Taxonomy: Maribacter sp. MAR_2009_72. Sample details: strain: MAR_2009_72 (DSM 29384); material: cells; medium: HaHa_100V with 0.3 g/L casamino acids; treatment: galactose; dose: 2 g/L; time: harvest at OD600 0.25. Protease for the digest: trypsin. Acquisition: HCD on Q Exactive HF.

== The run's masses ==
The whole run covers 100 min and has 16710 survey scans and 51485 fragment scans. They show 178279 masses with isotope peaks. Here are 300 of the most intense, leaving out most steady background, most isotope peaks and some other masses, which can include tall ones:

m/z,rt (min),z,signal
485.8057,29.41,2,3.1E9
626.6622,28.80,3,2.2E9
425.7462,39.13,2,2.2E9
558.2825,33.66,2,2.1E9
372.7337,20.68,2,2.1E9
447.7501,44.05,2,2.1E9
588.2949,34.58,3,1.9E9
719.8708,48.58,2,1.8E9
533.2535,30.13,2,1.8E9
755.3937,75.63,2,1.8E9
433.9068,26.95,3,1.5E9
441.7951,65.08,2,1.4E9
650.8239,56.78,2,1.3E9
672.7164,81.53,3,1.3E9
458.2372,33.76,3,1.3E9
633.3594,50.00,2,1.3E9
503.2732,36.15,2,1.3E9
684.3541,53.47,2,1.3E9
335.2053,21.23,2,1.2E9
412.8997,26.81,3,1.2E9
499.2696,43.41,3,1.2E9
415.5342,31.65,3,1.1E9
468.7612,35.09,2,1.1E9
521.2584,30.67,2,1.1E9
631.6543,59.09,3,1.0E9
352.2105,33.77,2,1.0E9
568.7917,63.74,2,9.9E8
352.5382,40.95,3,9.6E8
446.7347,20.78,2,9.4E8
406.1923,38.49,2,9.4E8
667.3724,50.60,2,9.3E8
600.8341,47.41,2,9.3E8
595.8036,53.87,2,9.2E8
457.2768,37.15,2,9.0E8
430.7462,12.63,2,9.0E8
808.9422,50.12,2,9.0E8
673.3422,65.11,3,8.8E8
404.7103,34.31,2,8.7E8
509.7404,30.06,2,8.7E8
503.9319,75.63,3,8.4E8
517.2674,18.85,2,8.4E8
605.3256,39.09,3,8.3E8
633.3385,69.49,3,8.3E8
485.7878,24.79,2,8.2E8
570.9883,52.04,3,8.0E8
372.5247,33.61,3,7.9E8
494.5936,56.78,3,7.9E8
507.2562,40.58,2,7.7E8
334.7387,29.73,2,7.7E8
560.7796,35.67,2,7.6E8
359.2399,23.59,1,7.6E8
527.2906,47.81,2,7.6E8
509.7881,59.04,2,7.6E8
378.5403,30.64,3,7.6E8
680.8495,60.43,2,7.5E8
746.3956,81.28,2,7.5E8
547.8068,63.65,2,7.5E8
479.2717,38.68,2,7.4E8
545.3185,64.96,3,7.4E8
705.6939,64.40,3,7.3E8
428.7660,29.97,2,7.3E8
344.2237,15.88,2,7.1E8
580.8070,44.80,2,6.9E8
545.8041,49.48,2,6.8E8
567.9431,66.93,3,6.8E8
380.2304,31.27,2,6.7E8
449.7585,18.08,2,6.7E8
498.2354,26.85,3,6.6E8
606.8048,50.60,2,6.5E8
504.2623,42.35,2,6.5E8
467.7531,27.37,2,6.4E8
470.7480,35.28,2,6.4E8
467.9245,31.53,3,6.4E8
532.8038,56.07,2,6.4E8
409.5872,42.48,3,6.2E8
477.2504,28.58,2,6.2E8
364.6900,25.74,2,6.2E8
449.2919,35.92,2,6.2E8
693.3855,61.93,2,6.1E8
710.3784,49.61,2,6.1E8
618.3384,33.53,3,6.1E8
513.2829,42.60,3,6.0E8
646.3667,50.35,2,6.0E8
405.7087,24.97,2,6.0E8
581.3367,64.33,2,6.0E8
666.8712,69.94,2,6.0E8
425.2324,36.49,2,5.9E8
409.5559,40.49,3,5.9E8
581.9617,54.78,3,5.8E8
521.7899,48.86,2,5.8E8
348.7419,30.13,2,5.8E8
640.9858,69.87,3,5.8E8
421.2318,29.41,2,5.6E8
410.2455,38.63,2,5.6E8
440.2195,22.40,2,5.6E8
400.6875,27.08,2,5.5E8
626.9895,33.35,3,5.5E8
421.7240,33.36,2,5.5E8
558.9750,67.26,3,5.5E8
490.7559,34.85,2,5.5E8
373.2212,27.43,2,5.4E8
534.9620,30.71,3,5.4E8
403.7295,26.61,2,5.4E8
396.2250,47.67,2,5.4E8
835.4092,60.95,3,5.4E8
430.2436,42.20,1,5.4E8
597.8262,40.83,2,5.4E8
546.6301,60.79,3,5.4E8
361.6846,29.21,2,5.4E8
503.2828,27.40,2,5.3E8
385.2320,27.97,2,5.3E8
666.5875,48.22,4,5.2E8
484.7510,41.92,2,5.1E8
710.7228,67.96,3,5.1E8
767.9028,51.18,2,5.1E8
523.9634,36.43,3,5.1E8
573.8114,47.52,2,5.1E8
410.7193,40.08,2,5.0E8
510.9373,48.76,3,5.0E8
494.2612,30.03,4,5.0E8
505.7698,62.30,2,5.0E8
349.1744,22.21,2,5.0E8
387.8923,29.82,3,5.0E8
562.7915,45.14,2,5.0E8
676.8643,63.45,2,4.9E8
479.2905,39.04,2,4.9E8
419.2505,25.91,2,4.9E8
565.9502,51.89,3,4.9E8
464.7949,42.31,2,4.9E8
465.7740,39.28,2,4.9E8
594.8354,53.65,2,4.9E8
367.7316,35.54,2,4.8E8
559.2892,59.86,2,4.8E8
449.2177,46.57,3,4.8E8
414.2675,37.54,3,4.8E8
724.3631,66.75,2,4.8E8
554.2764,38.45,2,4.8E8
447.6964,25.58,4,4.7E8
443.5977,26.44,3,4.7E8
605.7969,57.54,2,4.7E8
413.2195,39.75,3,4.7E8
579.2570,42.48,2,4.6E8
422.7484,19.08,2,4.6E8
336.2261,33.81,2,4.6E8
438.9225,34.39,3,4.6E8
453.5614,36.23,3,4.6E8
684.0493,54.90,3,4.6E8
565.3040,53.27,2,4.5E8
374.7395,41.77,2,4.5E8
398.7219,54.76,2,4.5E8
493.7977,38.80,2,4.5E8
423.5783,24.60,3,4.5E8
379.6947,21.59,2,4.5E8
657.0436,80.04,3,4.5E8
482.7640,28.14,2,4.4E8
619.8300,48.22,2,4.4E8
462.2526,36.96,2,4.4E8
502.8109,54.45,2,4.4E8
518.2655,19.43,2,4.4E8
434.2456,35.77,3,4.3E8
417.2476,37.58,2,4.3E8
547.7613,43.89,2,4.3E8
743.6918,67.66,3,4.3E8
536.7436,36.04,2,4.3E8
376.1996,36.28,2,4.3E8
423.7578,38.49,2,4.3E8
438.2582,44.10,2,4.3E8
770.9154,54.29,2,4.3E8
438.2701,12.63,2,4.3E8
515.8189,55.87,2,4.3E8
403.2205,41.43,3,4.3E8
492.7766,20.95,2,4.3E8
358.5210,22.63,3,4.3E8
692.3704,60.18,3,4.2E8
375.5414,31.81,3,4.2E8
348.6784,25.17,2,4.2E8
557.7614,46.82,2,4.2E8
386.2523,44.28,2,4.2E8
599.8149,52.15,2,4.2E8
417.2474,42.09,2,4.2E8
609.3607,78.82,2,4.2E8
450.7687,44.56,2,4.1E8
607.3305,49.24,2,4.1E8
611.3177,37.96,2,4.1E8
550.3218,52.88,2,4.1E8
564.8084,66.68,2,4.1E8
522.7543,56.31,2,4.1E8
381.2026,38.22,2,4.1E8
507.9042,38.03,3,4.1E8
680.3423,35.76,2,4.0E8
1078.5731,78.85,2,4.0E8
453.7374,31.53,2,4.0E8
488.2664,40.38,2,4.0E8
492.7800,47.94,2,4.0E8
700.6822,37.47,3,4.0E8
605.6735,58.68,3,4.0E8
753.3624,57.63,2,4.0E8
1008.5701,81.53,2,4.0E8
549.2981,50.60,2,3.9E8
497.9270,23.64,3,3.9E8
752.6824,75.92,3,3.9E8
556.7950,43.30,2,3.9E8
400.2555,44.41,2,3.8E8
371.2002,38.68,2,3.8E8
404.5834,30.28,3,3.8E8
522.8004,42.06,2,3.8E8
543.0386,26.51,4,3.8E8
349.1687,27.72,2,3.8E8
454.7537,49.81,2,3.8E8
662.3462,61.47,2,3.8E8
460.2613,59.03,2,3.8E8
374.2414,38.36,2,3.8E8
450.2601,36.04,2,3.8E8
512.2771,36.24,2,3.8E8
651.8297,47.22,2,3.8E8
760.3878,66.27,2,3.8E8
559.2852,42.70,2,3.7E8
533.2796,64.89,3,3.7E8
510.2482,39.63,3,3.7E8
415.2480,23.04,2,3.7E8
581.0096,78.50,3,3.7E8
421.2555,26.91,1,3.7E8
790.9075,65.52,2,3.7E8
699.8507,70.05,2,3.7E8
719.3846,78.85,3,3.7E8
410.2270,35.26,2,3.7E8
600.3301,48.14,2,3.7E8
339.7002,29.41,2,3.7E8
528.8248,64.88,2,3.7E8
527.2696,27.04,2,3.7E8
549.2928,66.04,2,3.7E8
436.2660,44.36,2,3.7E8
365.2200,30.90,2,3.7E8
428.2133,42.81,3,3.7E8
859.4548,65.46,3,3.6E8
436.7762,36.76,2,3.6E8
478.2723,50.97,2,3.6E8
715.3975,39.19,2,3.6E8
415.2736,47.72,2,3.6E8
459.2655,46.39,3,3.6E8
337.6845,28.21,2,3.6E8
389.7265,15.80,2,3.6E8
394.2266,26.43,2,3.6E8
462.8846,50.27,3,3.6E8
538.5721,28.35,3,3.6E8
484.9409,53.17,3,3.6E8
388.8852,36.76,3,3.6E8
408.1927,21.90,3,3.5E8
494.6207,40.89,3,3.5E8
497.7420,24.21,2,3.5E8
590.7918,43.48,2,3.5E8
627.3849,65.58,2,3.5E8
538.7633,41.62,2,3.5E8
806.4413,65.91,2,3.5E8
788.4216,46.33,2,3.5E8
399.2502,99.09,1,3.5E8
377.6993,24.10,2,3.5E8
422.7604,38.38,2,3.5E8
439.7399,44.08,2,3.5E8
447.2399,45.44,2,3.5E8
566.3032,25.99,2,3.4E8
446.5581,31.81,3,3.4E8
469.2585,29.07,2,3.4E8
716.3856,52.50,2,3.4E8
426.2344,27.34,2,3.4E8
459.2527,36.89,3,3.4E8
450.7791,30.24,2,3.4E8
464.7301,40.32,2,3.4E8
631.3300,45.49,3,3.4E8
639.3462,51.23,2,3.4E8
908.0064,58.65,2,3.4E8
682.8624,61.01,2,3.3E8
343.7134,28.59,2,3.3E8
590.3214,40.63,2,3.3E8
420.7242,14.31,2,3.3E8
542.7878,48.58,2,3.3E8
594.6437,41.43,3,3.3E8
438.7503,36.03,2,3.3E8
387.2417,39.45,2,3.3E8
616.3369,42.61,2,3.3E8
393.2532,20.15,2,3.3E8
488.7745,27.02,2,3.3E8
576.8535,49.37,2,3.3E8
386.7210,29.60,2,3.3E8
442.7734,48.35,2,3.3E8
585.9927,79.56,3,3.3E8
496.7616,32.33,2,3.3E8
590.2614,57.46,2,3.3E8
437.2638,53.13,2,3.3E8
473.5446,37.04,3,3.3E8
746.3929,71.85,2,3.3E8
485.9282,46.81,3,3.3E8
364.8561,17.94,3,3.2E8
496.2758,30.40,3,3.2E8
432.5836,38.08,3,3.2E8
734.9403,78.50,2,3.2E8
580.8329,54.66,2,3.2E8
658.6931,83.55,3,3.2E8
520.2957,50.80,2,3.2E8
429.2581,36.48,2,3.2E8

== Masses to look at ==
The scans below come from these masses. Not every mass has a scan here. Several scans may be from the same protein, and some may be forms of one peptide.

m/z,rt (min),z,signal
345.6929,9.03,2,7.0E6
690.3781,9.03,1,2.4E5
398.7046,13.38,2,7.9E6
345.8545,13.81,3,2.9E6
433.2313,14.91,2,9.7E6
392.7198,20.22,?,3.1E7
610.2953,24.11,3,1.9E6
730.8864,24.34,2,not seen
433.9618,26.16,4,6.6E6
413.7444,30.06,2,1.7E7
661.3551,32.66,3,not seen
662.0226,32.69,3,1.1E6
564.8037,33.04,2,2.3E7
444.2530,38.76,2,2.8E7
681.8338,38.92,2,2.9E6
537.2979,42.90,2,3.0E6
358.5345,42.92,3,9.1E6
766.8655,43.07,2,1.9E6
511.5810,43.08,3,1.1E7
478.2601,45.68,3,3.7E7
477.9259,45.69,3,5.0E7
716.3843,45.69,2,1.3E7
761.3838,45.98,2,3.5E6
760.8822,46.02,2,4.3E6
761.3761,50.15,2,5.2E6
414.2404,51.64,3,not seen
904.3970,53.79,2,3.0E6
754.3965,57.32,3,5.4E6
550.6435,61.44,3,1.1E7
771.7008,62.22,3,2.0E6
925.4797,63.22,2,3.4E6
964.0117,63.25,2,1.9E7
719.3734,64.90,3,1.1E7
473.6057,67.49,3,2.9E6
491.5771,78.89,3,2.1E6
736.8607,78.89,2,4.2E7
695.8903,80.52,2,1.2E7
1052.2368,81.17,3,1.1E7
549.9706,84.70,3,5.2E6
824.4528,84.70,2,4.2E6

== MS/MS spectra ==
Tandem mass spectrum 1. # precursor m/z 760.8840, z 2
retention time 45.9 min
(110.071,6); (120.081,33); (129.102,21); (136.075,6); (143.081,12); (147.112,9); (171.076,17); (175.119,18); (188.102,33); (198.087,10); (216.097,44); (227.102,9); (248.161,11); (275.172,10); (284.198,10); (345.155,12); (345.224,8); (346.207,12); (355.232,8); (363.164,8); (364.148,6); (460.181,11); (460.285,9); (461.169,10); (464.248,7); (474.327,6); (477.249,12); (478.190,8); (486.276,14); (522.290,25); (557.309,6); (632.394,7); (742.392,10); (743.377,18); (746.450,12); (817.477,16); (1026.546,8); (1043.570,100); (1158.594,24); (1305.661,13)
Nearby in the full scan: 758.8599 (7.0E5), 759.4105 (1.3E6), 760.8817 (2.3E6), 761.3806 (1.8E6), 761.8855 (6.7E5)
Identified fragments: 147.112 is y1 +K, 248.161 is y2 +T, 474.327 is y4 +LI, 632.394 is y6 +GT, 746.450 is y7 +N, 817.477 is y8 +A, 1043.570 is y10 +PE, 522.290 is y10++, 1158.594 is y11 +D, 1305.661 is y12 +F, 216.097 is b2 +NT, 363.164 is b3 +F, 478.190 is b4 +D, 129.102 is y1-H2O, 1026.546 is y10-NH3, 198.087 is b2-H2O, 345.155 is b3-H2O, 460.181 is b4-H2O, 461.169 is b4-NH3, 188.102 is a2, 227.102 is internal-PE, 364.148 is internal-TFD, 120.081 is F immonium
Shortlist:
1) NTFDPEANGTLITK [99%]

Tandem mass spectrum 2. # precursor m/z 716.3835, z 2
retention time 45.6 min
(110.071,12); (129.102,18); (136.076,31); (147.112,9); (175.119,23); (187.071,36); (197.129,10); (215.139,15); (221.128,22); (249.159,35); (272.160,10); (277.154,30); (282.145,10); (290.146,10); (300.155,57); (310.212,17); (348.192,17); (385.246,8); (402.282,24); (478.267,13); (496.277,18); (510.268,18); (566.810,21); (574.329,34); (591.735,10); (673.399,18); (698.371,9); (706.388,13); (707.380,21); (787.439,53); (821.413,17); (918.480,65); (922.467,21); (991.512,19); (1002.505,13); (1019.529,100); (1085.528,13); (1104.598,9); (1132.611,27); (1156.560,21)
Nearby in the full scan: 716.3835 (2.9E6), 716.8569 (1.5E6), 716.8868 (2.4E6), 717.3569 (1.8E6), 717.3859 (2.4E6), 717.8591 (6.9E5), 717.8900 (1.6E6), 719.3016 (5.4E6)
Identified fragments: 175.119 is y1 +R, 402.282 is y3 +KV, 574.329 is y5 +GD, 673.399 is y6 +V, 787.439 is y7 +N, 918.480 is y8 +M, 1019.529 is y9 +T, 510.268 is y9++, 1132.611 is y10 +L, 566.810 is y10++, 187.071 is b2 +EG, 300.155 is b3 +L, 1002.505 is y9-NH3, 282.145 is b3-H2O, 496.277 is b5-H2O, 272.160 is a3, 707.380 is precursor-H2O++, 197.129 is internal-LT-H2O, 215.139 is internal-LT, 385.246 is internal-GLLT
Shortlist:
1) EGLLTMNVGDKVR [99%]

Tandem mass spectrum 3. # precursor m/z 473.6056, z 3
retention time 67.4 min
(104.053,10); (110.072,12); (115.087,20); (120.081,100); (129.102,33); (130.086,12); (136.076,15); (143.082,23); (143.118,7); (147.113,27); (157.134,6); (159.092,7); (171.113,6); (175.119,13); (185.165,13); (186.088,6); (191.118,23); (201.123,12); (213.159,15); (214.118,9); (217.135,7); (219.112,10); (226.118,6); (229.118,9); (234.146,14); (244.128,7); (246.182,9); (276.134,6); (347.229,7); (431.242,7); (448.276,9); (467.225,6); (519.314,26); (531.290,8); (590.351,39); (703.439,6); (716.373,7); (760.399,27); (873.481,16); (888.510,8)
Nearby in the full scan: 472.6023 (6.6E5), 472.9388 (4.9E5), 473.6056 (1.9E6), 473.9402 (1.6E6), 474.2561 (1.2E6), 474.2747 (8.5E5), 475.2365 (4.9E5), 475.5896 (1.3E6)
Identified fragments: 147.113 is y1 +K, 234.146 is y2 +S, 347.229 is y3 +L, 448.276 is y4 +T, 519.314 is y5 +A, 590.351 is y6 +A, 703.439 is y7 +I, 888.510 is y9 +AN, 143.082 is b2 +AA, 214.118 is b3 +A, 531.290 is b6 +FGL, 716.373 is b8 +AN, 129.102 is y1-H2O, 130.086 is y1-NH3, 115.087 is a2, 143.118 is internal-GL-CO, 171.113 is internal-GL, 186.088 is internal-AN, 191.118 is internal-AF-CO, 201.123 is internal-LS, 219.112 is internal-AF, 226.118 is internal-AAT-H2O, 244.128 is internal-AAT, 276.134 is internal-AFG, 120.081 is F immonium
Shortlist:
1) AAAFGLANIAATLSK [99%]

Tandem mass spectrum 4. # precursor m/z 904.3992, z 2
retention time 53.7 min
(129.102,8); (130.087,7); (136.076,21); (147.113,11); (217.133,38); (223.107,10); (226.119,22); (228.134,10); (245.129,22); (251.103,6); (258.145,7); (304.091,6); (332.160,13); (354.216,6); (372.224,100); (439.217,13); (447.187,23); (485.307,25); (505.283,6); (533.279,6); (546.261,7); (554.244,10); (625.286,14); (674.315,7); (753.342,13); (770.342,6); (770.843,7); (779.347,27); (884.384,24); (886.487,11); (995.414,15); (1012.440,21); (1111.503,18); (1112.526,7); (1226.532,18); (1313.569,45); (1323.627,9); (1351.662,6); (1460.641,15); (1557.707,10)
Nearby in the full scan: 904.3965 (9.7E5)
Identified fragments: 147.113 is y1 +K, 439.217 is y3 +YE, 554.244 is y4 +D, 625.286 is y5 +A, 753.342 is y6 +Q, 884.384 is y7 +M, 1012.440 is y8 +Q, 1111.503 is y9 +V, 1226.532 is y10 +D, 1313.569 is y11 +S, 1460.641 is y12 +F, 1557.707 is y13 +P, 779.347 is y13++, 251.103 is b2 +YS, 129.102 is y1-H2O, 130.087 is y1-NH3, 258.145 is y2-H2O, 995.414 is y8-NH3, 770.342 is y13-H2O++, 770.843 is y13-NH3++, 223.107 is a2, 217.133 is internal-PF-CO, 228.134 is internal-VQ, 245.129 is internal-PF, 332.160 is internal-SPF, 447.187 is internal-PFSD, 674.315 is internal-PFSDVQ, 136.076 is Y immonium
Shortlist:
1) YSPFSDVQMQADYEK [99%]

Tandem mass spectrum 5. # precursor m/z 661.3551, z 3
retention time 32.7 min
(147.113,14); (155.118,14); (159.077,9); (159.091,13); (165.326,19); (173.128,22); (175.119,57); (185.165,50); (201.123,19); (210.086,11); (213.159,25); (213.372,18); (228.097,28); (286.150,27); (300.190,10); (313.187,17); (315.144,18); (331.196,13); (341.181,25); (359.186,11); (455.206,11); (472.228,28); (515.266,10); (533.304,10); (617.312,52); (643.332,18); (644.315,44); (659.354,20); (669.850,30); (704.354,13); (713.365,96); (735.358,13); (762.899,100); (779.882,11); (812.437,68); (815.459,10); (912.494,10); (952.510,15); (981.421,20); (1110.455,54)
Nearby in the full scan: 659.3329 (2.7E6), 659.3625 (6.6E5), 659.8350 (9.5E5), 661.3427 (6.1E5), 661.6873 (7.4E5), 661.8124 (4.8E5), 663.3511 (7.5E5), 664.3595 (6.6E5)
Identified fragments: 147.113 is y1 +K, 659.354 is y6, 815.459 is y7 +R, 952.510 is y8 +H, 533.304 is y9++ +I, 669.850 is y12++ +GTD, 713.365 is y13++ +S, 762.899 is y14++ +V, 812.437 is y15++ +V, 912.494 is y17++ +SI, 159.077 is b2 +AS, 359.186 is b4 +SI, 704.354 is y13-H2O++, 228.097 is b3-H2O, 341.181 is b4-H2O, 331.196 is a4, 173.128 is internal-SI-CO, 185.165 is internal-IV-CO, 201.123 is internal-SI, 213.159 is internal-IV, 300.190 is internal-SIV
Shortlist:
1) ASSIVVSGTDIHRPMGQVK [99%]
Source protein: fumarylacetoacetase (SAMN05192545_0132, A0ABY0TYZ9, Maribacter dokdonensis)

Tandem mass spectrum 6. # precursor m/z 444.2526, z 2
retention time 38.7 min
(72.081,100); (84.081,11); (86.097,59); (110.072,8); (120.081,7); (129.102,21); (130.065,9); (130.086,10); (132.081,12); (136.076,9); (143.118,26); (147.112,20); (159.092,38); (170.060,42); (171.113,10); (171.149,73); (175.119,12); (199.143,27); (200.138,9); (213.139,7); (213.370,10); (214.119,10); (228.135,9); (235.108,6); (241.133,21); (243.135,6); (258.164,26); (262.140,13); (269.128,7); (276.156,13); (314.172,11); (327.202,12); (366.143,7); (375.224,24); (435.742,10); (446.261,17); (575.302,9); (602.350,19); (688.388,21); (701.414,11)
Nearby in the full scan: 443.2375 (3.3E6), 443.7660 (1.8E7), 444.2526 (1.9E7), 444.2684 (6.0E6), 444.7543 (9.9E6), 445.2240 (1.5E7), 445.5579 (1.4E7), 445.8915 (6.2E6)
Identified fragments: 147.112 is y1 +K, 276.156 is y2 +E, 375.224 is y3 +V, 602.350 is y5 +NI, 701.414 is y6 +V, 129.102 is y1-H2O, 130.086 is y1-NH3, 258.164 is a2, 435.742 is precursor-NH3++, 200.138 is internal-NI-CO, 214.119 is internal-VN, 228.135 is internal-NI, 327.202 is internal-VNI, 72.081 is V immonium, 84.081 is K-NH3 immonium, 86.097 is L/I immonium, 159.092 is W immonium
Shortlist:
1) WVNIVEK [99%]
Source protein: tRNA-(Ms[2]io[6]A)-hydroxylase (SAMN05192545_0647, A0ABY0U430, Maribacter dokdonensis)

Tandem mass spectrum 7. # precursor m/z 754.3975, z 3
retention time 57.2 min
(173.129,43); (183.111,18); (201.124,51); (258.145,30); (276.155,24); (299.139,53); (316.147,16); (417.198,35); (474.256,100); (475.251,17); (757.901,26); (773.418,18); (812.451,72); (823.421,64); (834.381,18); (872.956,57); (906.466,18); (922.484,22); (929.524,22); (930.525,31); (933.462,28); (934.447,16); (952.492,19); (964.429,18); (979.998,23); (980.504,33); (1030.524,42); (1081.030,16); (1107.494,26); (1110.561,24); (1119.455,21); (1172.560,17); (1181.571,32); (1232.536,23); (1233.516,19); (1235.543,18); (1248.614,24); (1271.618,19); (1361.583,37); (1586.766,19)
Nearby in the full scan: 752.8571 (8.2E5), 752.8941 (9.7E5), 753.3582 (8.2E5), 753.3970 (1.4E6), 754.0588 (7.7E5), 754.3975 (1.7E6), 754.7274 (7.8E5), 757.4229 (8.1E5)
Identified fragments: 276.155 is y2 +EK, 474.256 is y4 +PT, 812.451 is y7 +PIQ, 757.901 is y13++, 823.421 is y14++ +M, 872.956 is y15++ +V, 922.484 is y16++ +V, 979.998 is y17++ +D, 1030.524 is y18++ +T, 201.124 is b2 +VT, 417.198 is b4 +TD, 258.145 is y2-H2O, 183.111 is b2-H2O, 173.129 is a2, 980.504 is y17++ isotope
Shortlist:
1) VTTDVVMFANRVDPIQPTEK at M+1 [90%]

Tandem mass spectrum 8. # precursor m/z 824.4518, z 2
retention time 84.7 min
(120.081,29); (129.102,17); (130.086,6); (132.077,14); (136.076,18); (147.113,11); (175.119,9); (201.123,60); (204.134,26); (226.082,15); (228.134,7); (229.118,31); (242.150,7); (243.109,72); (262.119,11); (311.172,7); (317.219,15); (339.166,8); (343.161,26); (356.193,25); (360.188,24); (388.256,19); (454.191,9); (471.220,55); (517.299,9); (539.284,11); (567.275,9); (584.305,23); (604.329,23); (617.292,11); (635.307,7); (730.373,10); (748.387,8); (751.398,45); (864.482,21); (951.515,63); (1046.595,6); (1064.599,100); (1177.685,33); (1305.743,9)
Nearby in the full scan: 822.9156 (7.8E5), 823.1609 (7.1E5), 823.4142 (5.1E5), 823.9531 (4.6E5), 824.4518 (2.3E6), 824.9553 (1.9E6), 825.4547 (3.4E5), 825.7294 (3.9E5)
Identified fragments: 147.113 is y1 +K, 204.134 is y2 +G, 317.219 is y3 +L, 388.256 is y4 +A, 517.299 is y5 +E, 604.329 is y6 +S, 751.398 is y7 +F, 864.482 is y8 +I, 951.515 is y9 +S, 1064.599 is y10 +L, 1177.685 is y11 +I, 1305.743 is y12 +Q, 229.118 is b2 +DI, 343.161 is b3 +N, 471.220 is b4 +Q, 584.305 is b5 +I, 129.102 is y1-H2O, 130.086 is y1-NH3, 1046.595 is y10-H2O, 454.191 is b4-NH3, 567.275 is b5-NH3, 201.123 is a2, 228.134 is internal-IN, 242.150 is internal-QI, 243.109 is internal-NQ, 356.193 is internal-INQ, 120.081 is F immonium
Shortlist:
1) DINQILSIFSEALGK [99%]

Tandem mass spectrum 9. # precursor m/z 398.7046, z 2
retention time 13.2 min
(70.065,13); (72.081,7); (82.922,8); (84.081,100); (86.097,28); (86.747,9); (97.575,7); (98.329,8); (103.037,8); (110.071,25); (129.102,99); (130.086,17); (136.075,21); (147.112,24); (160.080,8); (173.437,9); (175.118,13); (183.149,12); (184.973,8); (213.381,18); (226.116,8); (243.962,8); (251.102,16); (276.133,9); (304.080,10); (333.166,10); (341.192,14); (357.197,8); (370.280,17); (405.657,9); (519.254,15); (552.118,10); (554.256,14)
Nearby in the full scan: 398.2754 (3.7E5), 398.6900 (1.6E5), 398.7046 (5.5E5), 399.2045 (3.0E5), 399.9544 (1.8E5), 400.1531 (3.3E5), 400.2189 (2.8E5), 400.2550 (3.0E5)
Identified fragments: none
Shortlist: unidentified

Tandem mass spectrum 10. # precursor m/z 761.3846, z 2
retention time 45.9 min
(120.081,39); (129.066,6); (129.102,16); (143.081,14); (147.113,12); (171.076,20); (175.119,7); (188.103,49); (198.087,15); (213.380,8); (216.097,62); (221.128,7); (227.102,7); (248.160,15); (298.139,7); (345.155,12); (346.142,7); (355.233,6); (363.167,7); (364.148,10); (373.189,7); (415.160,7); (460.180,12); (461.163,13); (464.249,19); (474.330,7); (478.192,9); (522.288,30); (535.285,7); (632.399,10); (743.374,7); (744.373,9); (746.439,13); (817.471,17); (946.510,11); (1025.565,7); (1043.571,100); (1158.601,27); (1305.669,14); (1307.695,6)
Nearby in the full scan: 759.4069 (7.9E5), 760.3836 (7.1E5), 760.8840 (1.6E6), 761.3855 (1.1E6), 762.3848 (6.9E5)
Identified fragments: 147.113 is y1 +K, 248.160 is y2 +T, 474.330 is y4 +LI, 632.399 is y6 +GT, 746.439 is y7 +N, 817.471 is y8 +A, 946.510 is y9 +E, 1043.571 is y10 +P, 522.288 is y10++, 1158.601 is y11 +D, 1305.669 is y12 +F, 216.097 is b2 +NT, 363.167 is b3 +F, 478.192 is b4 +D, 129.102 is y1-H2O, 1025.565 is y10-H2O, 198.087 is b2-H2O, 345.155 is b3-H2O, 346.142 is b3-NH3, 460.180 is b4-H2O, 461.163 is b4-NH3, 188.103 is a2, 227.102 is internal-PE, 298.139 is internal-PEA, 364.148 is internal-TFD, 120.081 is F immonium
Shortlist:
1) NTFDPEANGTLITK at M+1 [99%]

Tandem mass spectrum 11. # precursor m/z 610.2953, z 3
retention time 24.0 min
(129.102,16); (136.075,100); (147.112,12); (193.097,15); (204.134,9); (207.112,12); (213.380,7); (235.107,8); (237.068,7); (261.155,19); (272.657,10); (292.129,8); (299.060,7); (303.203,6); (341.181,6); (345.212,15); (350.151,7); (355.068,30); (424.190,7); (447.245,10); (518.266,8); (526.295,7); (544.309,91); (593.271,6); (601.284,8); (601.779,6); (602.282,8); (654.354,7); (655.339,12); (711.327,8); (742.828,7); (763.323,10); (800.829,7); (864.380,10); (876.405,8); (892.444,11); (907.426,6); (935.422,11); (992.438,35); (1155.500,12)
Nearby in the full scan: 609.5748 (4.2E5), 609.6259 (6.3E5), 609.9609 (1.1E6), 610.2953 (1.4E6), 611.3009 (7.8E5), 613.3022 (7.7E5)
Identified fragments: 147.112 is y1 +K, 204.134 is y2 +G, 303.203 is y3 +V, 544.309 is y6 +PGS, 272.657 is y6++, 892.444 is y9 +GYQ, 235.107 is b2 +YA, 763.323 is b6, 864.380 is b7 +T, 935.422 is b8 +A, 992.438 is b9 +G, 1155.500 is b10 +Y, 129.102 is y1-H2O, 526.295 is y6-H2O, 654.354 is y7-H2O, 655.339 is y7-NH3, 207.112 is a2, 907.426 is a8, 292.129 is internal-YQ, 341.181 is internal-PGSV, 136.075 is Y immonium
Shortlist:
1) YAERNETAGYQPGSVGK at M+2 [99%]
Source protein: beta-lactamase (SAMN05192540_2061, A0A1H4NTY5, Maribacter dokdonensis)

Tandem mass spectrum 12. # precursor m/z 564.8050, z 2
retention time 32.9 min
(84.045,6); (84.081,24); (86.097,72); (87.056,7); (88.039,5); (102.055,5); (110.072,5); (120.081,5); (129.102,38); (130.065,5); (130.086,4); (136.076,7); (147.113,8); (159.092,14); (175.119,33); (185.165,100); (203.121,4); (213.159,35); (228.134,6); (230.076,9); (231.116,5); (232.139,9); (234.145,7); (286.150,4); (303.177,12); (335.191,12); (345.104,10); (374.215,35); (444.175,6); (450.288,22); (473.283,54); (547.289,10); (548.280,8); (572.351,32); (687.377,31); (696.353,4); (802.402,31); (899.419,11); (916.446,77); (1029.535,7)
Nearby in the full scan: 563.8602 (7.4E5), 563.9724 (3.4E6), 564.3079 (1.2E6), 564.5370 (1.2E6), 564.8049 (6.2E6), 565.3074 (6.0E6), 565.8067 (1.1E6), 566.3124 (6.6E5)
Identified fragments: 175.119 is y1 +R, 232.139 is y2 +G, 303.177 is y3 +A, 374.215 is y4 +A, 473.283 is y5 +V, 572.351 is y6 +V, 687.377 is y7 +D, 802.402 is y8 +D, 916.446 is y9 +N, 1029.535 is y10 +L, 213.159 is b2 +VL, 286.150 is y3-NH3, 899.419 is y9-NH3, 185.165 is a2, 228.134 is internal-LN, 230.076 is internal-ND, 345.104 is internal-NDD, 444.175 is internal-NDDV, 86.097 is L/I immonium, 87.056 is N immonium, 88.039 is D immonium
Shortlist:
1) VLNDDVVAAGR [99%]

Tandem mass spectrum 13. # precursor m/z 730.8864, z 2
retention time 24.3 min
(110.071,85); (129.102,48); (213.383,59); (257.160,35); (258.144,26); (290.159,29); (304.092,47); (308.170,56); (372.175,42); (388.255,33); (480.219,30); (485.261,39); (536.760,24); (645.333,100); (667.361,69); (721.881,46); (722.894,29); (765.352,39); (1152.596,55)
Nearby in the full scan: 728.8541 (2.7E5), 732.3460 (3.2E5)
Identified fragments: 388.255 is y3 +IQK, 1152.596 is y10, 645.333 is y11++ +H, 308.170 is b3 +AVH, 480.219 is b9++, 536.760 is b10++ +I, 129.102 is y1-H2O, 257.160 is y2-H2O, 258.144 is y2-NH3, 290.159 is b3-H2O, 110.071 is H immonium
Shortlist:
1) AVHGNIDDHIIQK at M+1 [90%]

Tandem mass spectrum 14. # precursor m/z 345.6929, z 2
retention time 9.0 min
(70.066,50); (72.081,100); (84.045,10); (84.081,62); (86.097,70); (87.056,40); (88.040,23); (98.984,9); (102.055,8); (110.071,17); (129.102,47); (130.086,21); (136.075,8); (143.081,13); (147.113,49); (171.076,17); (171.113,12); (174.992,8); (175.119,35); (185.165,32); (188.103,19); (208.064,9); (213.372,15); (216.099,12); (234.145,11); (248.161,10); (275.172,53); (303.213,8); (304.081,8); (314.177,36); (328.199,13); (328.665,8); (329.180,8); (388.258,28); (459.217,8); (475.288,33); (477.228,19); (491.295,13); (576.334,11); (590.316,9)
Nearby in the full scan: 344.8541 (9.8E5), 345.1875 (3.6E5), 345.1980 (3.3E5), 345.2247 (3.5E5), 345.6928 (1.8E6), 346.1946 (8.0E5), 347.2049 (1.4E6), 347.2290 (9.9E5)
Identified fragments: 147.113 is y1 +K, 275.172 is y3 +GA, 388.258 is y4 +I, 475.288 is y5 +S, 576.334 is y6 +T, 216.099 is b2 +NT, 129.102 is y1-H2O, 130.086 is y1-NH3, 87.056 is a1, 188.103 is a2, 329.180 is internal-SIGA, 84.081 is K-NH3 immonium, 86.097 is L/I immonium
Shortlist:
1) NTSIGAK [99%]

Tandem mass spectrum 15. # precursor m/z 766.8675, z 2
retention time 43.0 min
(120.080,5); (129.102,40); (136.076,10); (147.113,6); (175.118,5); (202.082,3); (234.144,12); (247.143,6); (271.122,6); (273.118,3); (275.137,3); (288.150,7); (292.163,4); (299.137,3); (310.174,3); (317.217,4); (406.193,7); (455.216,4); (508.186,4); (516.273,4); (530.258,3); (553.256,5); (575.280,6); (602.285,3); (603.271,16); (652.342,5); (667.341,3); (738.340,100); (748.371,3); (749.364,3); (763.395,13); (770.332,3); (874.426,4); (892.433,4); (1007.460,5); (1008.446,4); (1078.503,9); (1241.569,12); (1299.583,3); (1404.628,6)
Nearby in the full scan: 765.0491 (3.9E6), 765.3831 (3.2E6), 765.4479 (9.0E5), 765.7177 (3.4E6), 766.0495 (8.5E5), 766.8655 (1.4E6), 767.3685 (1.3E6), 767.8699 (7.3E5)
Identified fragments: 147.113 is y1 +K, 234.144 is y2 +S, 406.193 is y4 +GD, 553.256 is y5 +F, 763.395 is y7 +PL, 892.433 is y8 +E, 1007.460 is y9 +D, 1078.503 is y10 +A, 1241.569 is y11 +Y, 1404.628 is y12 +Y, 292.163 is b2 +KY, 770.332 is b6, 1299.583 is b11, 129.102 is y1-H2O, 874.426 is y8-H2O, 275.137 is b2-NH3, 530.258 is internal-PLFGD, 120.080 is F immonium, 136.076 is Y immonium
Shortlist:
1) KYYADEPLFGDSK [99%]

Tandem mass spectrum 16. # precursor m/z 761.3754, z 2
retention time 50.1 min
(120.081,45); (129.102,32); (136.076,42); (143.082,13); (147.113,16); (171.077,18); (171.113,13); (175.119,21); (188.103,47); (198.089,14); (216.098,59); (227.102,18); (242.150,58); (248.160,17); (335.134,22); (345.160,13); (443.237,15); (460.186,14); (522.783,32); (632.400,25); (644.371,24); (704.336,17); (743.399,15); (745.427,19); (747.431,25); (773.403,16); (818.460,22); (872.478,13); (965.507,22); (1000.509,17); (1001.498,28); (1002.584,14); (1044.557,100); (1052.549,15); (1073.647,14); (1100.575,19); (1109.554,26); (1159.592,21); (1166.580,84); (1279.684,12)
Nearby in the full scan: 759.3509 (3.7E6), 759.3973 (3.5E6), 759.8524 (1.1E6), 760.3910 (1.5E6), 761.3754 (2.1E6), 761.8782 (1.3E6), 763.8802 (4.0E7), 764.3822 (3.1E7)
Against scan 1, this peptide measures about 0.98 Da heavier. Shared peaks include scan 1's b2, y1, y2 and y6. Moved by the same mass, divided by the ion's charge: scan 1's y7 to 747.431, y8 to 818.460, y10 to 1044.557, y10++ to 522.783, y11 to 1159.592.
Identified fragments: 147.113 is y1 +K, 248.160 is y2 +T, 632.400 is y6, 747.431 is y7 +N[+0.9840], 818.460 is y8 +A, 1044.557 is y10 +PE, 522.783 is y10++, 1159.592 is y11 +D, 216.098 is b2 +NT, 129.102 is y1-H2O, 198.089 is b2-H2O, 345.160 is b3-H2O, 460.186 is b4-H2O, 188.103 is a2, 227.102 is internal-PE, 120.081 is F immonium
Shortlist:
1) NTFDPEAN[+0.9840]GTLITK [99%]

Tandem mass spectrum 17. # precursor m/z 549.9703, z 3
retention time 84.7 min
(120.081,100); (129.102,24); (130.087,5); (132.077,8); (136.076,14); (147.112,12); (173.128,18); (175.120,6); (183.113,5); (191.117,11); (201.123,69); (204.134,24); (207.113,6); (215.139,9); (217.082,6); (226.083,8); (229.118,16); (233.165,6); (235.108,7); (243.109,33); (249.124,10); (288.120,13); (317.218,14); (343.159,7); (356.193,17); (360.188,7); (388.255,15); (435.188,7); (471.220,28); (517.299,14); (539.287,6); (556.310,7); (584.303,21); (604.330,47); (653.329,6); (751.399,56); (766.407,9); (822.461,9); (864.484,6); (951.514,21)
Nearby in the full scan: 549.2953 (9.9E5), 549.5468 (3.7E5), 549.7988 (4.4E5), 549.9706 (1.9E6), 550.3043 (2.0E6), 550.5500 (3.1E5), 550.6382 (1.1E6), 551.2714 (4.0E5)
Same neutral mass as scan 8, at another charge and at about the same time. Shared peaks include that scan's y2, y3, y4, y5, y6, y7, y8 and y9.
Identified fragments: 147.112 is y1 +K, 204.134 is y2 +G, 317.218 is y3 +L, 388.255 is y4 +A, 517.299 is y5 +E, 604.330 is y6 +S, 751.399 is y7 +F, 864.484 is y8 +I, 951.514 is y9 +S, 229.118 is b2 +DI, 343.159 is b3 +N, 471.220 is b4 +Q, 584.303 is b5 +I, 129.102 is y1-H2O, 130.087 is y1-NH3, 766.407 is b7-H2O, 201.123 is a2, 556.310 is a5, 207.113 is internal-FS-CO, 217.082 is internal-SE, 235.108 is internal-FS, 243.109 is internal-NQ, 288.120 is internal-SEA, 356.193 is internal-INQ, 435.188 is internal-FSEA, 120.081 is F immonium
Shortlist:
1) DINQILSIFSEALGK [99%]

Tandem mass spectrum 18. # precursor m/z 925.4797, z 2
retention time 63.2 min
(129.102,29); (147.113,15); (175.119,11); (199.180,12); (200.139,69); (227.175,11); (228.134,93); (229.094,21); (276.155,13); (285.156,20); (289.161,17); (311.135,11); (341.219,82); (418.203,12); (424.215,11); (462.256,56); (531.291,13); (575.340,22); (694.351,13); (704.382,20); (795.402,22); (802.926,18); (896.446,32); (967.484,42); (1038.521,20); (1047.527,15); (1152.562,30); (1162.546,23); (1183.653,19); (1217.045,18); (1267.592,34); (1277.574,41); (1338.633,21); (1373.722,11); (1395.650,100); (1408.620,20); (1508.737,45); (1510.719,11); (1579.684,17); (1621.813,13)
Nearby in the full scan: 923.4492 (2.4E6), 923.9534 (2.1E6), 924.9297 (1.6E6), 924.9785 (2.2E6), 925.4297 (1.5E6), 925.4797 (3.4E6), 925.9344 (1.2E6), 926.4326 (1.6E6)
Identified fragments: 175.119 is y1 +R, 289.161 is y2 +N, 418.203 is y3 +E, 531.291 is y4 +L, 694.351 is y5 +Y, 795.402 is y6 +T, 896.446 is y7 +T, 967.484 is y8 +A, 1038.521 is y9 +A, 1152.562 is y10 +N, 1267.592 is y11 +D, 1338.633 is y12 +A, 1395.650 is y13 +G, 1508.737 is y14 +L, 1621.813 is y15 +L, 228.134 is b2 +NI, 341.219 is b3 +L, 200.139 is a2, 199.180 is internal-IL-CO, 227.175 is internal-IL
Shortlist:
1) NILLGADNAATTYLENR at M+1 [99%]

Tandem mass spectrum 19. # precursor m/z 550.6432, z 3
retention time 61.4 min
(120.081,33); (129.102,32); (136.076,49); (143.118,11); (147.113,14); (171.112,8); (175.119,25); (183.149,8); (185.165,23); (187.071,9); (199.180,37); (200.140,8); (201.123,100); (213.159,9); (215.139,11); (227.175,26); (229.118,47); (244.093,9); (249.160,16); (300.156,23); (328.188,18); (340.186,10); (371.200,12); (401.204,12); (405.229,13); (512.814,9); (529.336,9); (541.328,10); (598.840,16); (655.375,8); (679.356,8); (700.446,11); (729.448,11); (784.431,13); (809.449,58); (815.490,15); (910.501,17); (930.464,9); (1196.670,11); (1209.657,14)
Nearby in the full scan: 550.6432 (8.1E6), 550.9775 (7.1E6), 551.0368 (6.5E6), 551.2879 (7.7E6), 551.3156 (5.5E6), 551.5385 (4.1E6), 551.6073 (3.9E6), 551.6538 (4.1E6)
Identified fragments: 147.113 is y1 +K, 371.200 is y3 +HS, 300.156 is y5++ +EV, 809.449 is y7 +PL, 405.229 is y7++, 910.501 is y8 +T, 1209.657 is y11 +GEL, 229.118 is b2 +DI, 328.188 is b3 +V, 129.102 is y1-H2O, 201.123 is a2, 143.118 is internal-IG-CO, 171.112 is internal-IG, 185.165 is internal-IV-CO, 187.071 is internal-GE, 213.159 is internal-IV, 215.139 is internal-LT, 340.186 is internal-PLE, 401.204 is internal-GELT
Shortlist:
1) DIVIGELTPLEVHSK [99%]

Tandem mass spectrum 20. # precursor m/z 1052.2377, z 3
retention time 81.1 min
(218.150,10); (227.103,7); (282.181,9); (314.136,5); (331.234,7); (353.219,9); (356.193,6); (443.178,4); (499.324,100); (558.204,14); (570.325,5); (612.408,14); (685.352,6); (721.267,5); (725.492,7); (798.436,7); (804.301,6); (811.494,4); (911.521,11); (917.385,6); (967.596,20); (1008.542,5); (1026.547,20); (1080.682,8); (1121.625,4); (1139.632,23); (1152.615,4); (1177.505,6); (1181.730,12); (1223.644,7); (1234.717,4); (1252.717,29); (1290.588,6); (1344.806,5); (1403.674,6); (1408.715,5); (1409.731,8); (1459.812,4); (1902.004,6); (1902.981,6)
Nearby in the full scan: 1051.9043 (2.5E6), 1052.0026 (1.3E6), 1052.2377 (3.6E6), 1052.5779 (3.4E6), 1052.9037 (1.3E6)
Identified fragments: 218.150 is y2 +AK, 331.234 is y3 +L, 499.324 is y5 +PA, 612.408 is y6 +I, 725.492 is y7 +L, 967.596 is y9 +NQ, 1080.682 is y10 +I, 1181.730 is y11 +T, 1459.812 is y13 +DY, 1902.004 is y17, 570.325 is b5, 685.352 is b6 +D, 798.436 is b7 +L, 911.521 is b8 +L, 1026.547 is b9 +D, 1139.632 is b10 +I, 1252.717 is b11 +L, 1008.542 is b9-H2O, 1121.625 is b10-H2O, 1234.717 is b11-H2O, 227.103 is internal-PE, 282.181 is internal-IPA, 314.136 is internal-PES, 353.219 is internal-PALA, 356.193 is internal-INQ, 443.178 is internal-PESE, 558.204 is internal-PESED, 721.267 is internal-PESEDY
Shortlist:
1) ALQEKDLLDILPESEDYTINQLIPALAK at M+1 [99%]

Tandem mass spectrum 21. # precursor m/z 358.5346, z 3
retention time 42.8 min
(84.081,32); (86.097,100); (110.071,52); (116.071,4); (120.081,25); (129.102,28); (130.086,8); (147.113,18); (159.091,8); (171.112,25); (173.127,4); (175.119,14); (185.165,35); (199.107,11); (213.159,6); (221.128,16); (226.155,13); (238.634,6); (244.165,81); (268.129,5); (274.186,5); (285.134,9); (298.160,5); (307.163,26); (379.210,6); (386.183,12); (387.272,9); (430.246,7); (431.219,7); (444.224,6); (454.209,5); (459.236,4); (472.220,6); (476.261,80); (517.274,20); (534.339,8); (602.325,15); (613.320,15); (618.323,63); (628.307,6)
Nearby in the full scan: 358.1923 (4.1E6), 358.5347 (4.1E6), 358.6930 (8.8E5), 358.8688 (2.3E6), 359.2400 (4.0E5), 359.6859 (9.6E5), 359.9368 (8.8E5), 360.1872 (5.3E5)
Identified fragments: 175.119 is y1 +R, 379.210 is y3 +FG, 476.261 is y4 +P, 238.634 is y4++, 613.320 is y5 +H, 307.163 is y5++, 431.219 is y7++ +TF, 213.159 is b2 +LV, 459.236 is y4-NH3, 185.165 is a2, 285.134 is internal-FH, 386.183 is internal-TFH, 86.097 is L/I immonium, 110.071 is H immonium, 120.081 is F immonium
Shortlist:
1) LVTFHPFGR [99%]

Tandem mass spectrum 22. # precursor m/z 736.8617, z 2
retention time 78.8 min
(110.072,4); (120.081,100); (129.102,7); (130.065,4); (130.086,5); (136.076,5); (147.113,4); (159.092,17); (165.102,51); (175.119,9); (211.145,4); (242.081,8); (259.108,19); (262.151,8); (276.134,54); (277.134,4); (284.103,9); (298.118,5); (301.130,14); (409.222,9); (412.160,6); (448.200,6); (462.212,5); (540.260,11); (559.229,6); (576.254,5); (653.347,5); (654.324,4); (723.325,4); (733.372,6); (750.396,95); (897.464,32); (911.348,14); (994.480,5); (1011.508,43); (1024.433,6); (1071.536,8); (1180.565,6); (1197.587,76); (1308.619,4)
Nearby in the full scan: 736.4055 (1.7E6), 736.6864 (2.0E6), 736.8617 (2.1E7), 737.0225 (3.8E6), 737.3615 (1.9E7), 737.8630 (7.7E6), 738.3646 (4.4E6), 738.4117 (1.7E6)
Identified fragments: 175.119 is y1 +R, 262.151 is y2 +S, 409.222 is y3 +F, 540.260 is y4 +M, 653.347 is y5 +I, 750.396 is y6 +P, 897.464 is y7 +F, 1011.508 is y8 +N, 1197.587 is y9 +W, 276.134 is b2 +FQ, 462.212 is b3 +W, 576.254 is b4 +N, 723.325 is b5 +F, 733.372 is y6-NH3, 994.480 is y8-NH3, 1180.565 is y9-NH3, 1308.619 is y10-NH3, 654.324 is y10-H2O++, 259.108 is b2-NH3, 559.229 is b4-NH3, 211.145 is internal-PI, 301.130 is internal-WN, 448.200 is internal-WNF, 120.081 is F immonium, 159.092 is W immonium
Shortlist:
1) FQWNFPIMFSR [99%]

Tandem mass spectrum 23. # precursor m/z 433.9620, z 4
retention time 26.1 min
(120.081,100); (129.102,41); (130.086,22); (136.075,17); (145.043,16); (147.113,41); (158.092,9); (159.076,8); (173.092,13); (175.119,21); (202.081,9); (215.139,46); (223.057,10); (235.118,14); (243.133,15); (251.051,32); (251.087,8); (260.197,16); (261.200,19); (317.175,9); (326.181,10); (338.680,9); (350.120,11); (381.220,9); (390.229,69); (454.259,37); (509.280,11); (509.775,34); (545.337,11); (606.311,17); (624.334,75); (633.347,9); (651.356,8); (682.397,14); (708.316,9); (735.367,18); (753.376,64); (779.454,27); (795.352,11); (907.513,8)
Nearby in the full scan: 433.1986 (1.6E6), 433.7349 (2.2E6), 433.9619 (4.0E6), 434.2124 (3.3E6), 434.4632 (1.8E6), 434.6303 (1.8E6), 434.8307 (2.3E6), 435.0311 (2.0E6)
Identified fragments: none
Shortlist: not identified

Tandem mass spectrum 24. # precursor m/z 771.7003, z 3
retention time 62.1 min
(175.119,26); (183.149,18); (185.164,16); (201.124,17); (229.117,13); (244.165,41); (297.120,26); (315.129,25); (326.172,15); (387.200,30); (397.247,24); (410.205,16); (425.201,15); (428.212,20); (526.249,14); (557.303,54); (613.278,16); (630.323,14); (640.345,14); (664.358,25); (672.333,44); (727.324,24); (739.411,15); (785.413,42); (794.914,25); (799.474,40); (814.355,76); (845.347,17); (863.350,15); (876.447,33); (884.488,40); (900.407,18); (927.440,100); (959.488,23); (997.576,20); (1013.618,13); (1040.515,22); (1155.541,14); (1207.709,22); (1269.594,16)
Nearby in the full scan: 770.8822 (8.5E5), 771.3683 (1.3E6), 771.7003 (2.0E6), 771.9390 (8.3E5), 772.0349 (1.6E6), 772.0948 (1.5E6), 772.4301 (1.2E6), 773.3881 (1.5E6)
Identified fragments: 425.201 is y3 +YDK, 526.249 is y4 +T, 613.278 is y5 +S, 727.324 is y6 +N, 814.355 is y7 +S, 927.440 is y8 +L, 1040.515 is y9 +I, 1155.541 is y10 +D, 1269.594 is y11 +N, 315.129 is b3 +EAN, 428.212 is b4 +L, 297.120 is b3-H2O, 410.205 is b4-H2O
Shortlist:
1) EANLLATGDSANDILSNSTYDK at M+1 [98%]

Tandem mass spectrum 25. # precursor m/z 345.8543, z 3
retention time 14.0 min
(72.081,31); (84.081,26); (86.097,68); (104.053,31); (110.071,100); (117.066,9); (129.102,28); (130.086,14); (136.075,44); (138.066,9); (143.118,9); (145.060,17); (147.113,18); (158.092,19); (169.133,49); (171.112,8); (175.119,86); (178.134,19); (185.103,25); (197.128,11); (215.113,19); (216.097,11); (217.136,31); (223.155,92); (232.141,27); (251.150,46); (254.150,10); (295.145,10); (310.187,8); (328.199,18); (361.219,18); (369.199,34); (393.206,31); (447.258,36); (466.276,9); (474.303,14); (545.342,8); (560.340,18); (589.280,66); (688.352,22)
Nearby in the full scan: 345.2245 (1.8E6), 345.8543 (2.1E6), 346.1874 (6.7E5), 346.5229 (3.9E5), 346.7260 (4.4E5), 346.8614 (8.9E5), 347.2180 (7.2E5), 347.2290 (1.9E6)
Identified fragments: 175.119 is y1 +R, 232.141 is y2 +G, 369.199 is y3 +H, 185.103 is y3++, 589.280 is y5 +GY, 295.145 is y5++, 688.352 is y6 +V, 393.206 is y7++ +P, 251.150 is b2 +HI, 158.092 is y1-NH3, 215.113 is y2-NH3, 223.155 is a2, 169.133 is internal-PV-CO, 197.128 is internal-PV, 254.150 is internal-PVG, 72.081 is V immonium, 86.097 is L/I immonium, 110.071 is H immonium, 136.075 is Y immonium
Shortlist:
1) HIPVGYHGR [70%]
2) HLPVGYHGR [30%]
Source protein: fumarylacetoacetase (SAMN05192545_0132, A0ABY0TYZ9, Maribacter dokdonensis)

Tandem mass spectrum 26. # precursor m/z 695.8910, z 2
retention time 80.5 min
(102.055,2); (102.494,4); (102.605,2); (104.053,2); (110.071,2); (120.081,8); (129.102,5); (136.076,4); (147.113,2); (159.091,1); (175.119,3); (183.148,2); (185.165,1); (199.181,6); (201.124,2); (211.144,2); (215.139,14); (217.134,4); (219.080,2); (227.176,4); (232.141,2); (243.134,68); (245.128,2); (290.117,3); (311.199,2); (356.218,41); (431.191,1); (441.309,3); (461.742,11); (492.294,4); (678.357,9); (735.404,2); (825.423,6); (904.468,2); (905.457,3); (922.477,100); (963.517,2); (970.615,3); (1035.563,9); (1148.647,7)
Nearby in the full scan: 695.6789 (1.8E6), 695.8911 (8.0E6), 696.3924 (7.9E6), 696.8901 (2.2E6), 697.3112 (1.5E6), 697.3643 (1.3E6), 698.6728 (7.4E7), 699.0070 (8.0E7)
Identified fragments: 175.119 is y1 +R, 232.141 is y2 +G, 492.294 is y4 +FL, 678.357 is y6 +GE, 825.423 is y7 +F, 922.477 is y8 +P, 461.742 is y8++, 1035.563 is y9 +L, 1148.647 is y10 +L, 243.134 is b2 +LE, 356.218 is b3 +L, 904.468 is y8-H2O, 905.457 is y8-NH3, 215.139 is a2, 183.148 is internal-LP-CO, 199.181 is internal-LL-CO, 211.144 is internal-LP, 217.134 is internal-PF-CO, 227.176 is internal-LL, 245.128 is internal-PF, 431.191 is internal-PFGE, 102.055 is E immonium, 120.081 is F immonium
Shortlist:
1) LELLPFGEFLGR [99%]

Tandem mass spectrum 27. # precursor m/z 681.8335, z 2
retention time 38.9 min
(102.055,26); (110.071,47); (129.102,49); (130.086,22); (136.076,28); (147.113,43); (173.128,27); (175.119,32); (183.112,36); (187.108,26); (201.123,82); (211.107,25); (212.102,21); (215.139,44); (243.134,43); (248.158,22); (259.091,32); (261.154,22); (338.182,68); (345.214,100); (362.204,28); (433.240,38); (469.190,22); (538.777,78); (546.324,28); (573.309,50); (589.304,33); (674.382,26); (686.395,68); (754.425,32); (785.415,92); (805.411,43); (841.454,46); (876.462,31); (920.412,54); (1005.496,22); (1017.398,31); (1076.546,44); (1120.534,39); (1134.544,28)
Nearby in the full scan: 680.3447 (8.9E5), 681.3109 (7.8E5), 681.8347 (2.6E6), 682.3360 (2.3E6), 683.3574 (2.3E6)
Identified fragments: 147.113 is y1 +K, 261.154 is y2 +N, 362.204 is y3 +T, 433.240 is y4 +A, 546.324 is y5 +I, 674.382 is y6 +Q, 876.462 is y8 +AM, 1005.496 is y9 +E, 1134.544 is y10 +E, 129.102 is y1-H2O, 130.086 is y1-NH3, 211.107 is b2-H2O, 469.190 is b4-H2O, 102.055 is a1, 201.123 is a2
Shortlist:
1) EVEEAMQIATNK [99%]

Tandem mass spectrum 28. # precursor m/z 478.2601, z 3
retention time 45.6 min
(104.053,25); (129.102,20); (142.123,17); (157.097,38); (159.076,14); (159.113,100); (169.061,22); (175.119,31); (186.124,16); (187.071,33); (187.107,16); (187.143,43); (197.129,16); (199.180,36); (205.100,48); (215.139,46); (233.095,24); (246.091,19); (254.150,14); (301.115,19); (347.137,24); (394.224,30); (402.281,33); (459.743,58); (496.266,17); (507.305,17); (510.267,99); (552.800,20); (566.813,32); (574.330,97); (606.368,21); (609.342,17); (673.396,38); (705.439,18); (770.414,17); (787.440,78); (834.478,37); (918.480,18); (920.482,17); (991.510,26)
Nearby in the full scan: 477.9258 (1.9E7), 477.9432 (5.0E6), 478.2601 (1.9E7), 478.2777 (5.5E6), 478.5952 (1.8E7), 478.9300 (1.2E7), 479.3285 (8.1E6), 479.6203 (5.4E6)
Identified fragments: 175.119 is y1 +R, 402.281 is y3 +KV, 574.330 is y5 +GD, 673.396 is y6 +V, 787.440 is y7 +N, 394.224 is y7++, 918.480 is y8 +M, 459.743 is y8++, 510.267 is y9++ +T, 566.813 is y10++ +L, 187.071 is b2 +EG, 770.414 is y7-NH3, 169.061 is b2-H2O, 159.076 is a2, 129.102 is internal-VG-CO, 157.097 is internal-VG, 187.143 is internal-LT-CO, 197.129 is internal-LT-H2O, 205.100 is internal-TM-CO, 215.139 is internal-LT, 233.095 is internal-TM, 246.091 is internal-MN, 347.137 is internal-TMN, 104.053 is M immonium
Shortlist:
1) EGLLTMNVGDKVR at M+1 [99%]

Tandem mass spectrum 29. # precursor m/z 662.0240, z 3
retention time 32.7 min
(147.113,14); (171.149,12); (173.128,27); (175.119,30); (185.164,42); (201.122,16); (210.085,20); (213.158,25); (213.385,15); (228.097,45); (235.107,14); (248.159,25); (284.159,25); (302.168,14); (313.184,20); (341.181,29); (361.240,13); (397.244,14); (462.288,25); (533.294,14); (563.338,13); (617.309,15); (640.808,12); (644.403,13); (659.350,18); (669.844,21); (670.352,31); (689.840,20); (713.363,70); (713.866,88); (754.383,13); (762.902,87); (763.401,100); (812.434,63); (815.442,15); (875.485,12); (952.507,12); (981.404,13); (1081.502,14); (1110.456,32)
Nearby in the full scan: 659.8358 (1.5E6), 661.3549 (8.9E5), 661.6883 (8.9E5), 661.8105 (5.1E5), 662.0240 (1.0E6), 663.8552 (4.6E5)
Identified fragments: 147.113 is y1 +K, 659.350 is y6, 815.442 is y7 +R, 952.507 is y8 +H, 533.294 is y9++ +I, 669.844 is y12++ +GTD, 713.363 is y13++ +S, 762.902 is y14++ +V, 812.434 is y15++ +V, 754.383 is y14-NH3++, 228.097 is b3-H2O, 341.181 is b4-H2O, 670.352 is y12++ isotope, 713.866 is y13++ isotope, 763.401 is y14++ isotope
Shortlist:
1) ASSIVVSGTDIHRPMGQVK at M+2 [99%]
Source protein: fumarylacetoacetase (SAMN05192545_0132, A0ABY0TYZ9, Maribacter dokdonensis)

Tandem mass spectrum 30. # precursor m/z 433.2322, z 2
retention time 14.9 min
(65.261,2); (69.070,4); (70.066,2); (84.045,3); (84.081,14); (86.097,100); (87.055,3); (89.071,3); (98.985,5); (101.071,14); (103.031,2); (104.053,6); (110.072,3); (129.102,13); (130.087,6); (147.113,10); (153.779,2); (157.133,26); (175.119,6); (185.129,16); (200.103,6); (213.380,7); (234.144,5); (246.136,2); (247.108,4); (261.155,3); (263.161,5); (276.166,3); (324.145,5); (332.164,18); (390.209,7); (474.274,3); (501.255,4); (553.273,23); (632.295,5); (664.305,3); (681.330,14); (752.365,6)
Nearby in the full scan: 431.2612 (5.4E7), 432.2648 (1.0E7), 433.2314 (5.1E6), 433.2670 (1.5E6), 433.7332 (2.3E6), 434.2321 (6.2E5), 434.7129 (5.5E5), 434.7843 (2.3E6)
Identified fragments: 175.119 is y1 +R, 276.166 is y2 +T, 390.209 is y3 +N, 553.273 is y4 +Y, 681.330 is y5 +Q, 752.365 is y6 +A, 185.129 is b2 +IA, 664.305 is y5-NH3, 332.164 is y5-H2O++, 157.133 is a2, 200.103 is internal-AQ, 84.045 is Q-NH3 immonium, 86.097 is L/I immonium, 87.055 is N immonium, 101.071 is Q immonium
Shortlist:
1) IAQYNTR [99%]

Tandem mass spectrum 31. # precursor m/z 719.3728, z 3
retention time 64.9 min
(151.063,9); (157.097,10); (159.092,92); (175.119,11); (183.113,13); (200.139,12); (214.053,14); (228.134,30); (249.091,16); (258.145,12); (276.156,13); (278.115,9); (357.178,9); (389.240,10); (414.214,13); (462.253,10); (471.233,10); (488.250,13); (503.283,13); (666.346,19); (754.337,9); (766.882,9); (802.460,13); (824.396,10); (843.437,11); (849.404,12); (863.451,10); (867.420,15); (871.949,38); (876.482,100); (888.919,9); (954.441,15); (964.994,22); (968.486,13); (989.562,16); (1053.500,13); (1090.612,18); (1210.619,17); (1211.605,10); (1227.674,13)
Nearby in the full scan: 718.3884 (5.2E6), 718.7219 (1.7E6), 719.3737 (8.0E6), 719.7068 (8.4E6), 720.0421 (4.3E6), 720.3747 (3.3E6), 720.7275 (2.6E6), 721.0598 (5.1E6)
Identified fragments: 276.156 is y2 +EK, 389.240 is y3 +I, 503.283 is y4 +N, 666.346 is y5 +Y, 876.482 is y7 +PI, 989.562 is y8 +I, 1090.612 is y9 +T, 1227.674 is y10 +H, 843.437 is y14++, 871.949 is y15++ +G, 964.994 is y16++ +W, 228.134 is b3 +AGV, 414.214 is b4 +W, 471.233 is b5 +G, 258.145 is y2-H2O, 200.139 is a3, 157.097 is internal-GV, 278.115 is internal-YN, 357.178 is internal-NIE, 488.250 is internal-PIYN, 159.092 is W immonium
Shortlist:
1) AGVWGLTDEHTIPIYNIEK [99%]
Source protein: beta-lactamase (SAMN05192540_2061, A0A1H4NTY5, Maribacter dokdonensis)

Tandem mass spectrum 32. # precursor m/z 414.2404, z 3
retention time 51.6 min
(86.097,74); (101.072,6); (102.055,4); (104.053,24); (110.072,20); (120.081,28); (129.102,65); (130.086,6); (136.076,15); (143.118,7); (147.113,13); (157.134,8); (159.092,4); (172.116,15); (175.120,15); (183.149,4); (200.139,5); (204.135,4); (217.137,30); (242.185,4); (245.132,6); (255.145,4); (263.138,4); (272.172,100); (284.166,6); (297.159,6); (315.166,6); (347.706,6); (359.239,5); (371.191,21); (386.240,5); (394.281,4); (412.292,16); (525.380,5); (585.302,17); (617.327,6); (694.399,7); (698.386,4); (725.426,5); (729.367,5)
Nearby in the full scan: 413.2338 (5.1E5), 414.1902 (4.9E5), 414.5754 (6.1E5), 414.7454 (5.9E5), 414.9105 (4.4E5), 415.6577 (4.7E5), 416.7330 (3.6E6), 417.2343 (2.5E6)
Identified fragments: 175.120 is y1 +R, 272.172 is y2 +P, 585.302 is y5 +PTD, 698.386 is y6 +L, 245.132 is b2 +ML, 255.145 is y2-NH3, 217.137 is a2, 242.185 is internal-LK, 412.292 is internal-LGLK, 86.097 is L/I immonium, 104.053 is M immonium
Shortlist:
1) MLGLKLPTDPR [98%]
Source protein: tRNA-(Ms[2]io[6]A)-hydroxylase (SAMN05192545_0647, A0ABY0U430, Maribacter dokdonensis)

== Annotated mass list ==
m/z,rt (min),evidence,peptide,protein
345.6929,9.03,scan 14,NTSIGAK,-
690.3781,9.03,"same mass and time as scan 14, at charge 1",NTSIGAK,-
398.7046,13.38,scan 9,unlabelled,-
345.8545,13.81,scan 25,HIPVGYHGR (I or L uncertain),fumarylacetoacetase (A0ABY0TYZ9)
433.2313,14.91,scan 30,IAQYNTR,-
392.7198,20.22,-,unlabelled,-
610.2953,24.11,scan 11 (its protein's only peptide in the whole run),YAERNETAGYQPGSVGK at M+2,beta-lactamase (A0A1H4NTY5) (rests on one peptide)
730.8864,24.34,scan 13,AVHGNIDDHIIQK at M+1,-
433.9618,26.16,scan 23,unlabelled,-
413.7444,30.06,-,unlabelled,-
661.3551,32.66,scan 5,ASSIVVSGTDIHRPMGQVK,fumarylacetoacetase (A0ABY0TYZ9)
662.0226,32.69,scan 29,ASSIVVSGTDIHRPMGQVK at M+2,fumarylacetoacetase (A0ABY0TYZ9)
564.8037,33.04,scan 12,VLNDDVVAAGR,-
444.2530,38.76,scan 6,WVNIVEK,tRNA-(Ms[2]io[6]A)-hydroxylase (A0ABY0U430)
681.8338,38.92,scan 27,EVEEAMQIATNK,-
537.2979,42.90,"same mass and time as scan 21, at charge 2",LVTFHPFGR,-
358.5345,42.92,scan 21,LVTFHPFGR,-
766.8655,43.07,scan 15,KYYADEPLFGDSK,-
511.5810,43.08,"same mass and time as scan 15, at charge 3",KYYADEPLFGDSK,-
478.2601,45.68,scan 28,EGLLTMNVGDKVR at M+1,-
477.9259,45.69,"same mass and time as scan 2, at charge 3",EGLLTMNVGDKVR,-
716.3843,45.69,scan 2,EGLLTMNVGDKVR,-
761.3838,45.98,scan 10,NTFDPEANGTLITK at M+1,-
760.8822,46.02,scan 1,NTFDPEANGTLITK,-
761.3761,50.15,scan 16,NTFDPEAN[+0.9840]GTLITK,-
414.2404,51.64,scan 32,MLGLKLPTDPR,tRNA-(Ms[2]io[6]A)-hydroxylase (A0ABY0U430)
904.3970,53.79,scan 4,YSPFSDVQMQADYEK,-
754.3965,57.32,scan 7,VTTDVVMFANRVDPIQPTEK at M+1,-
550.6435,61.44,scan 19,DIVIGELTPLEVHSK,-
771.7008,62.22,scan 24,EANLLATGDSANDILSNSTYDK at M+1,-
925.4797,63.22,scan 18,NILLGADNAATTYLENR at M+1,-
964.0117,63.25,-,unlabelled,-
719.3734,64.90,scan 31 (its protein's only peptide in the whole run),AGVWGLTDEHTIPIYNIEK,beta-lactamase (A0A1H4NTY5) (rests on one peptide)
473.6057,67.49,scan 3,AAAFGLANIAATLSK,-
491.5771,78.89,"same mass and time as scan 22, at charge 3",FQWNFPIMFSR,-
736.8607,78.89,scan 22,FQWNFPIMFSR,-
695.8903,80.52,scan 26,LELLPFGEFLGR,-
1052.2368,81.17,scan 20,ALQEKDLLDILPESEDYTINQLIPALAK at M+1,-
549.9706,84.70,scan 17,DINQILSIFSEALGK,-
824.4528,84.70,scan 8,DINQILSIFSEALGK,-

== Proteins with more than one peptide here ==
- Scans 5, 25 and 29: 2 peptides of fumarylacetoacetase (SAMN05192545_0132, A0ABY0TYZ9, Maribacter dokdonensis). These scans cover residues 150-177 of its 411 residues.
- Scans 6 and 32: 2 peptides of tRNA-(Ms[2]io[6]A)-hydroxylase (SAMN05192545_0647, A0ABY0U430, Maribacter dokdonensis). These scans cover residues 1-18 of its 193 residues.
- Scans 11 and 31: 2 peptides of beta-lactamase (SAMN05192540_2061, A0A1H4NTY5, Maribacter dokdonensis). These scans cover residues 118-134 and 167-185 of its 422 residues.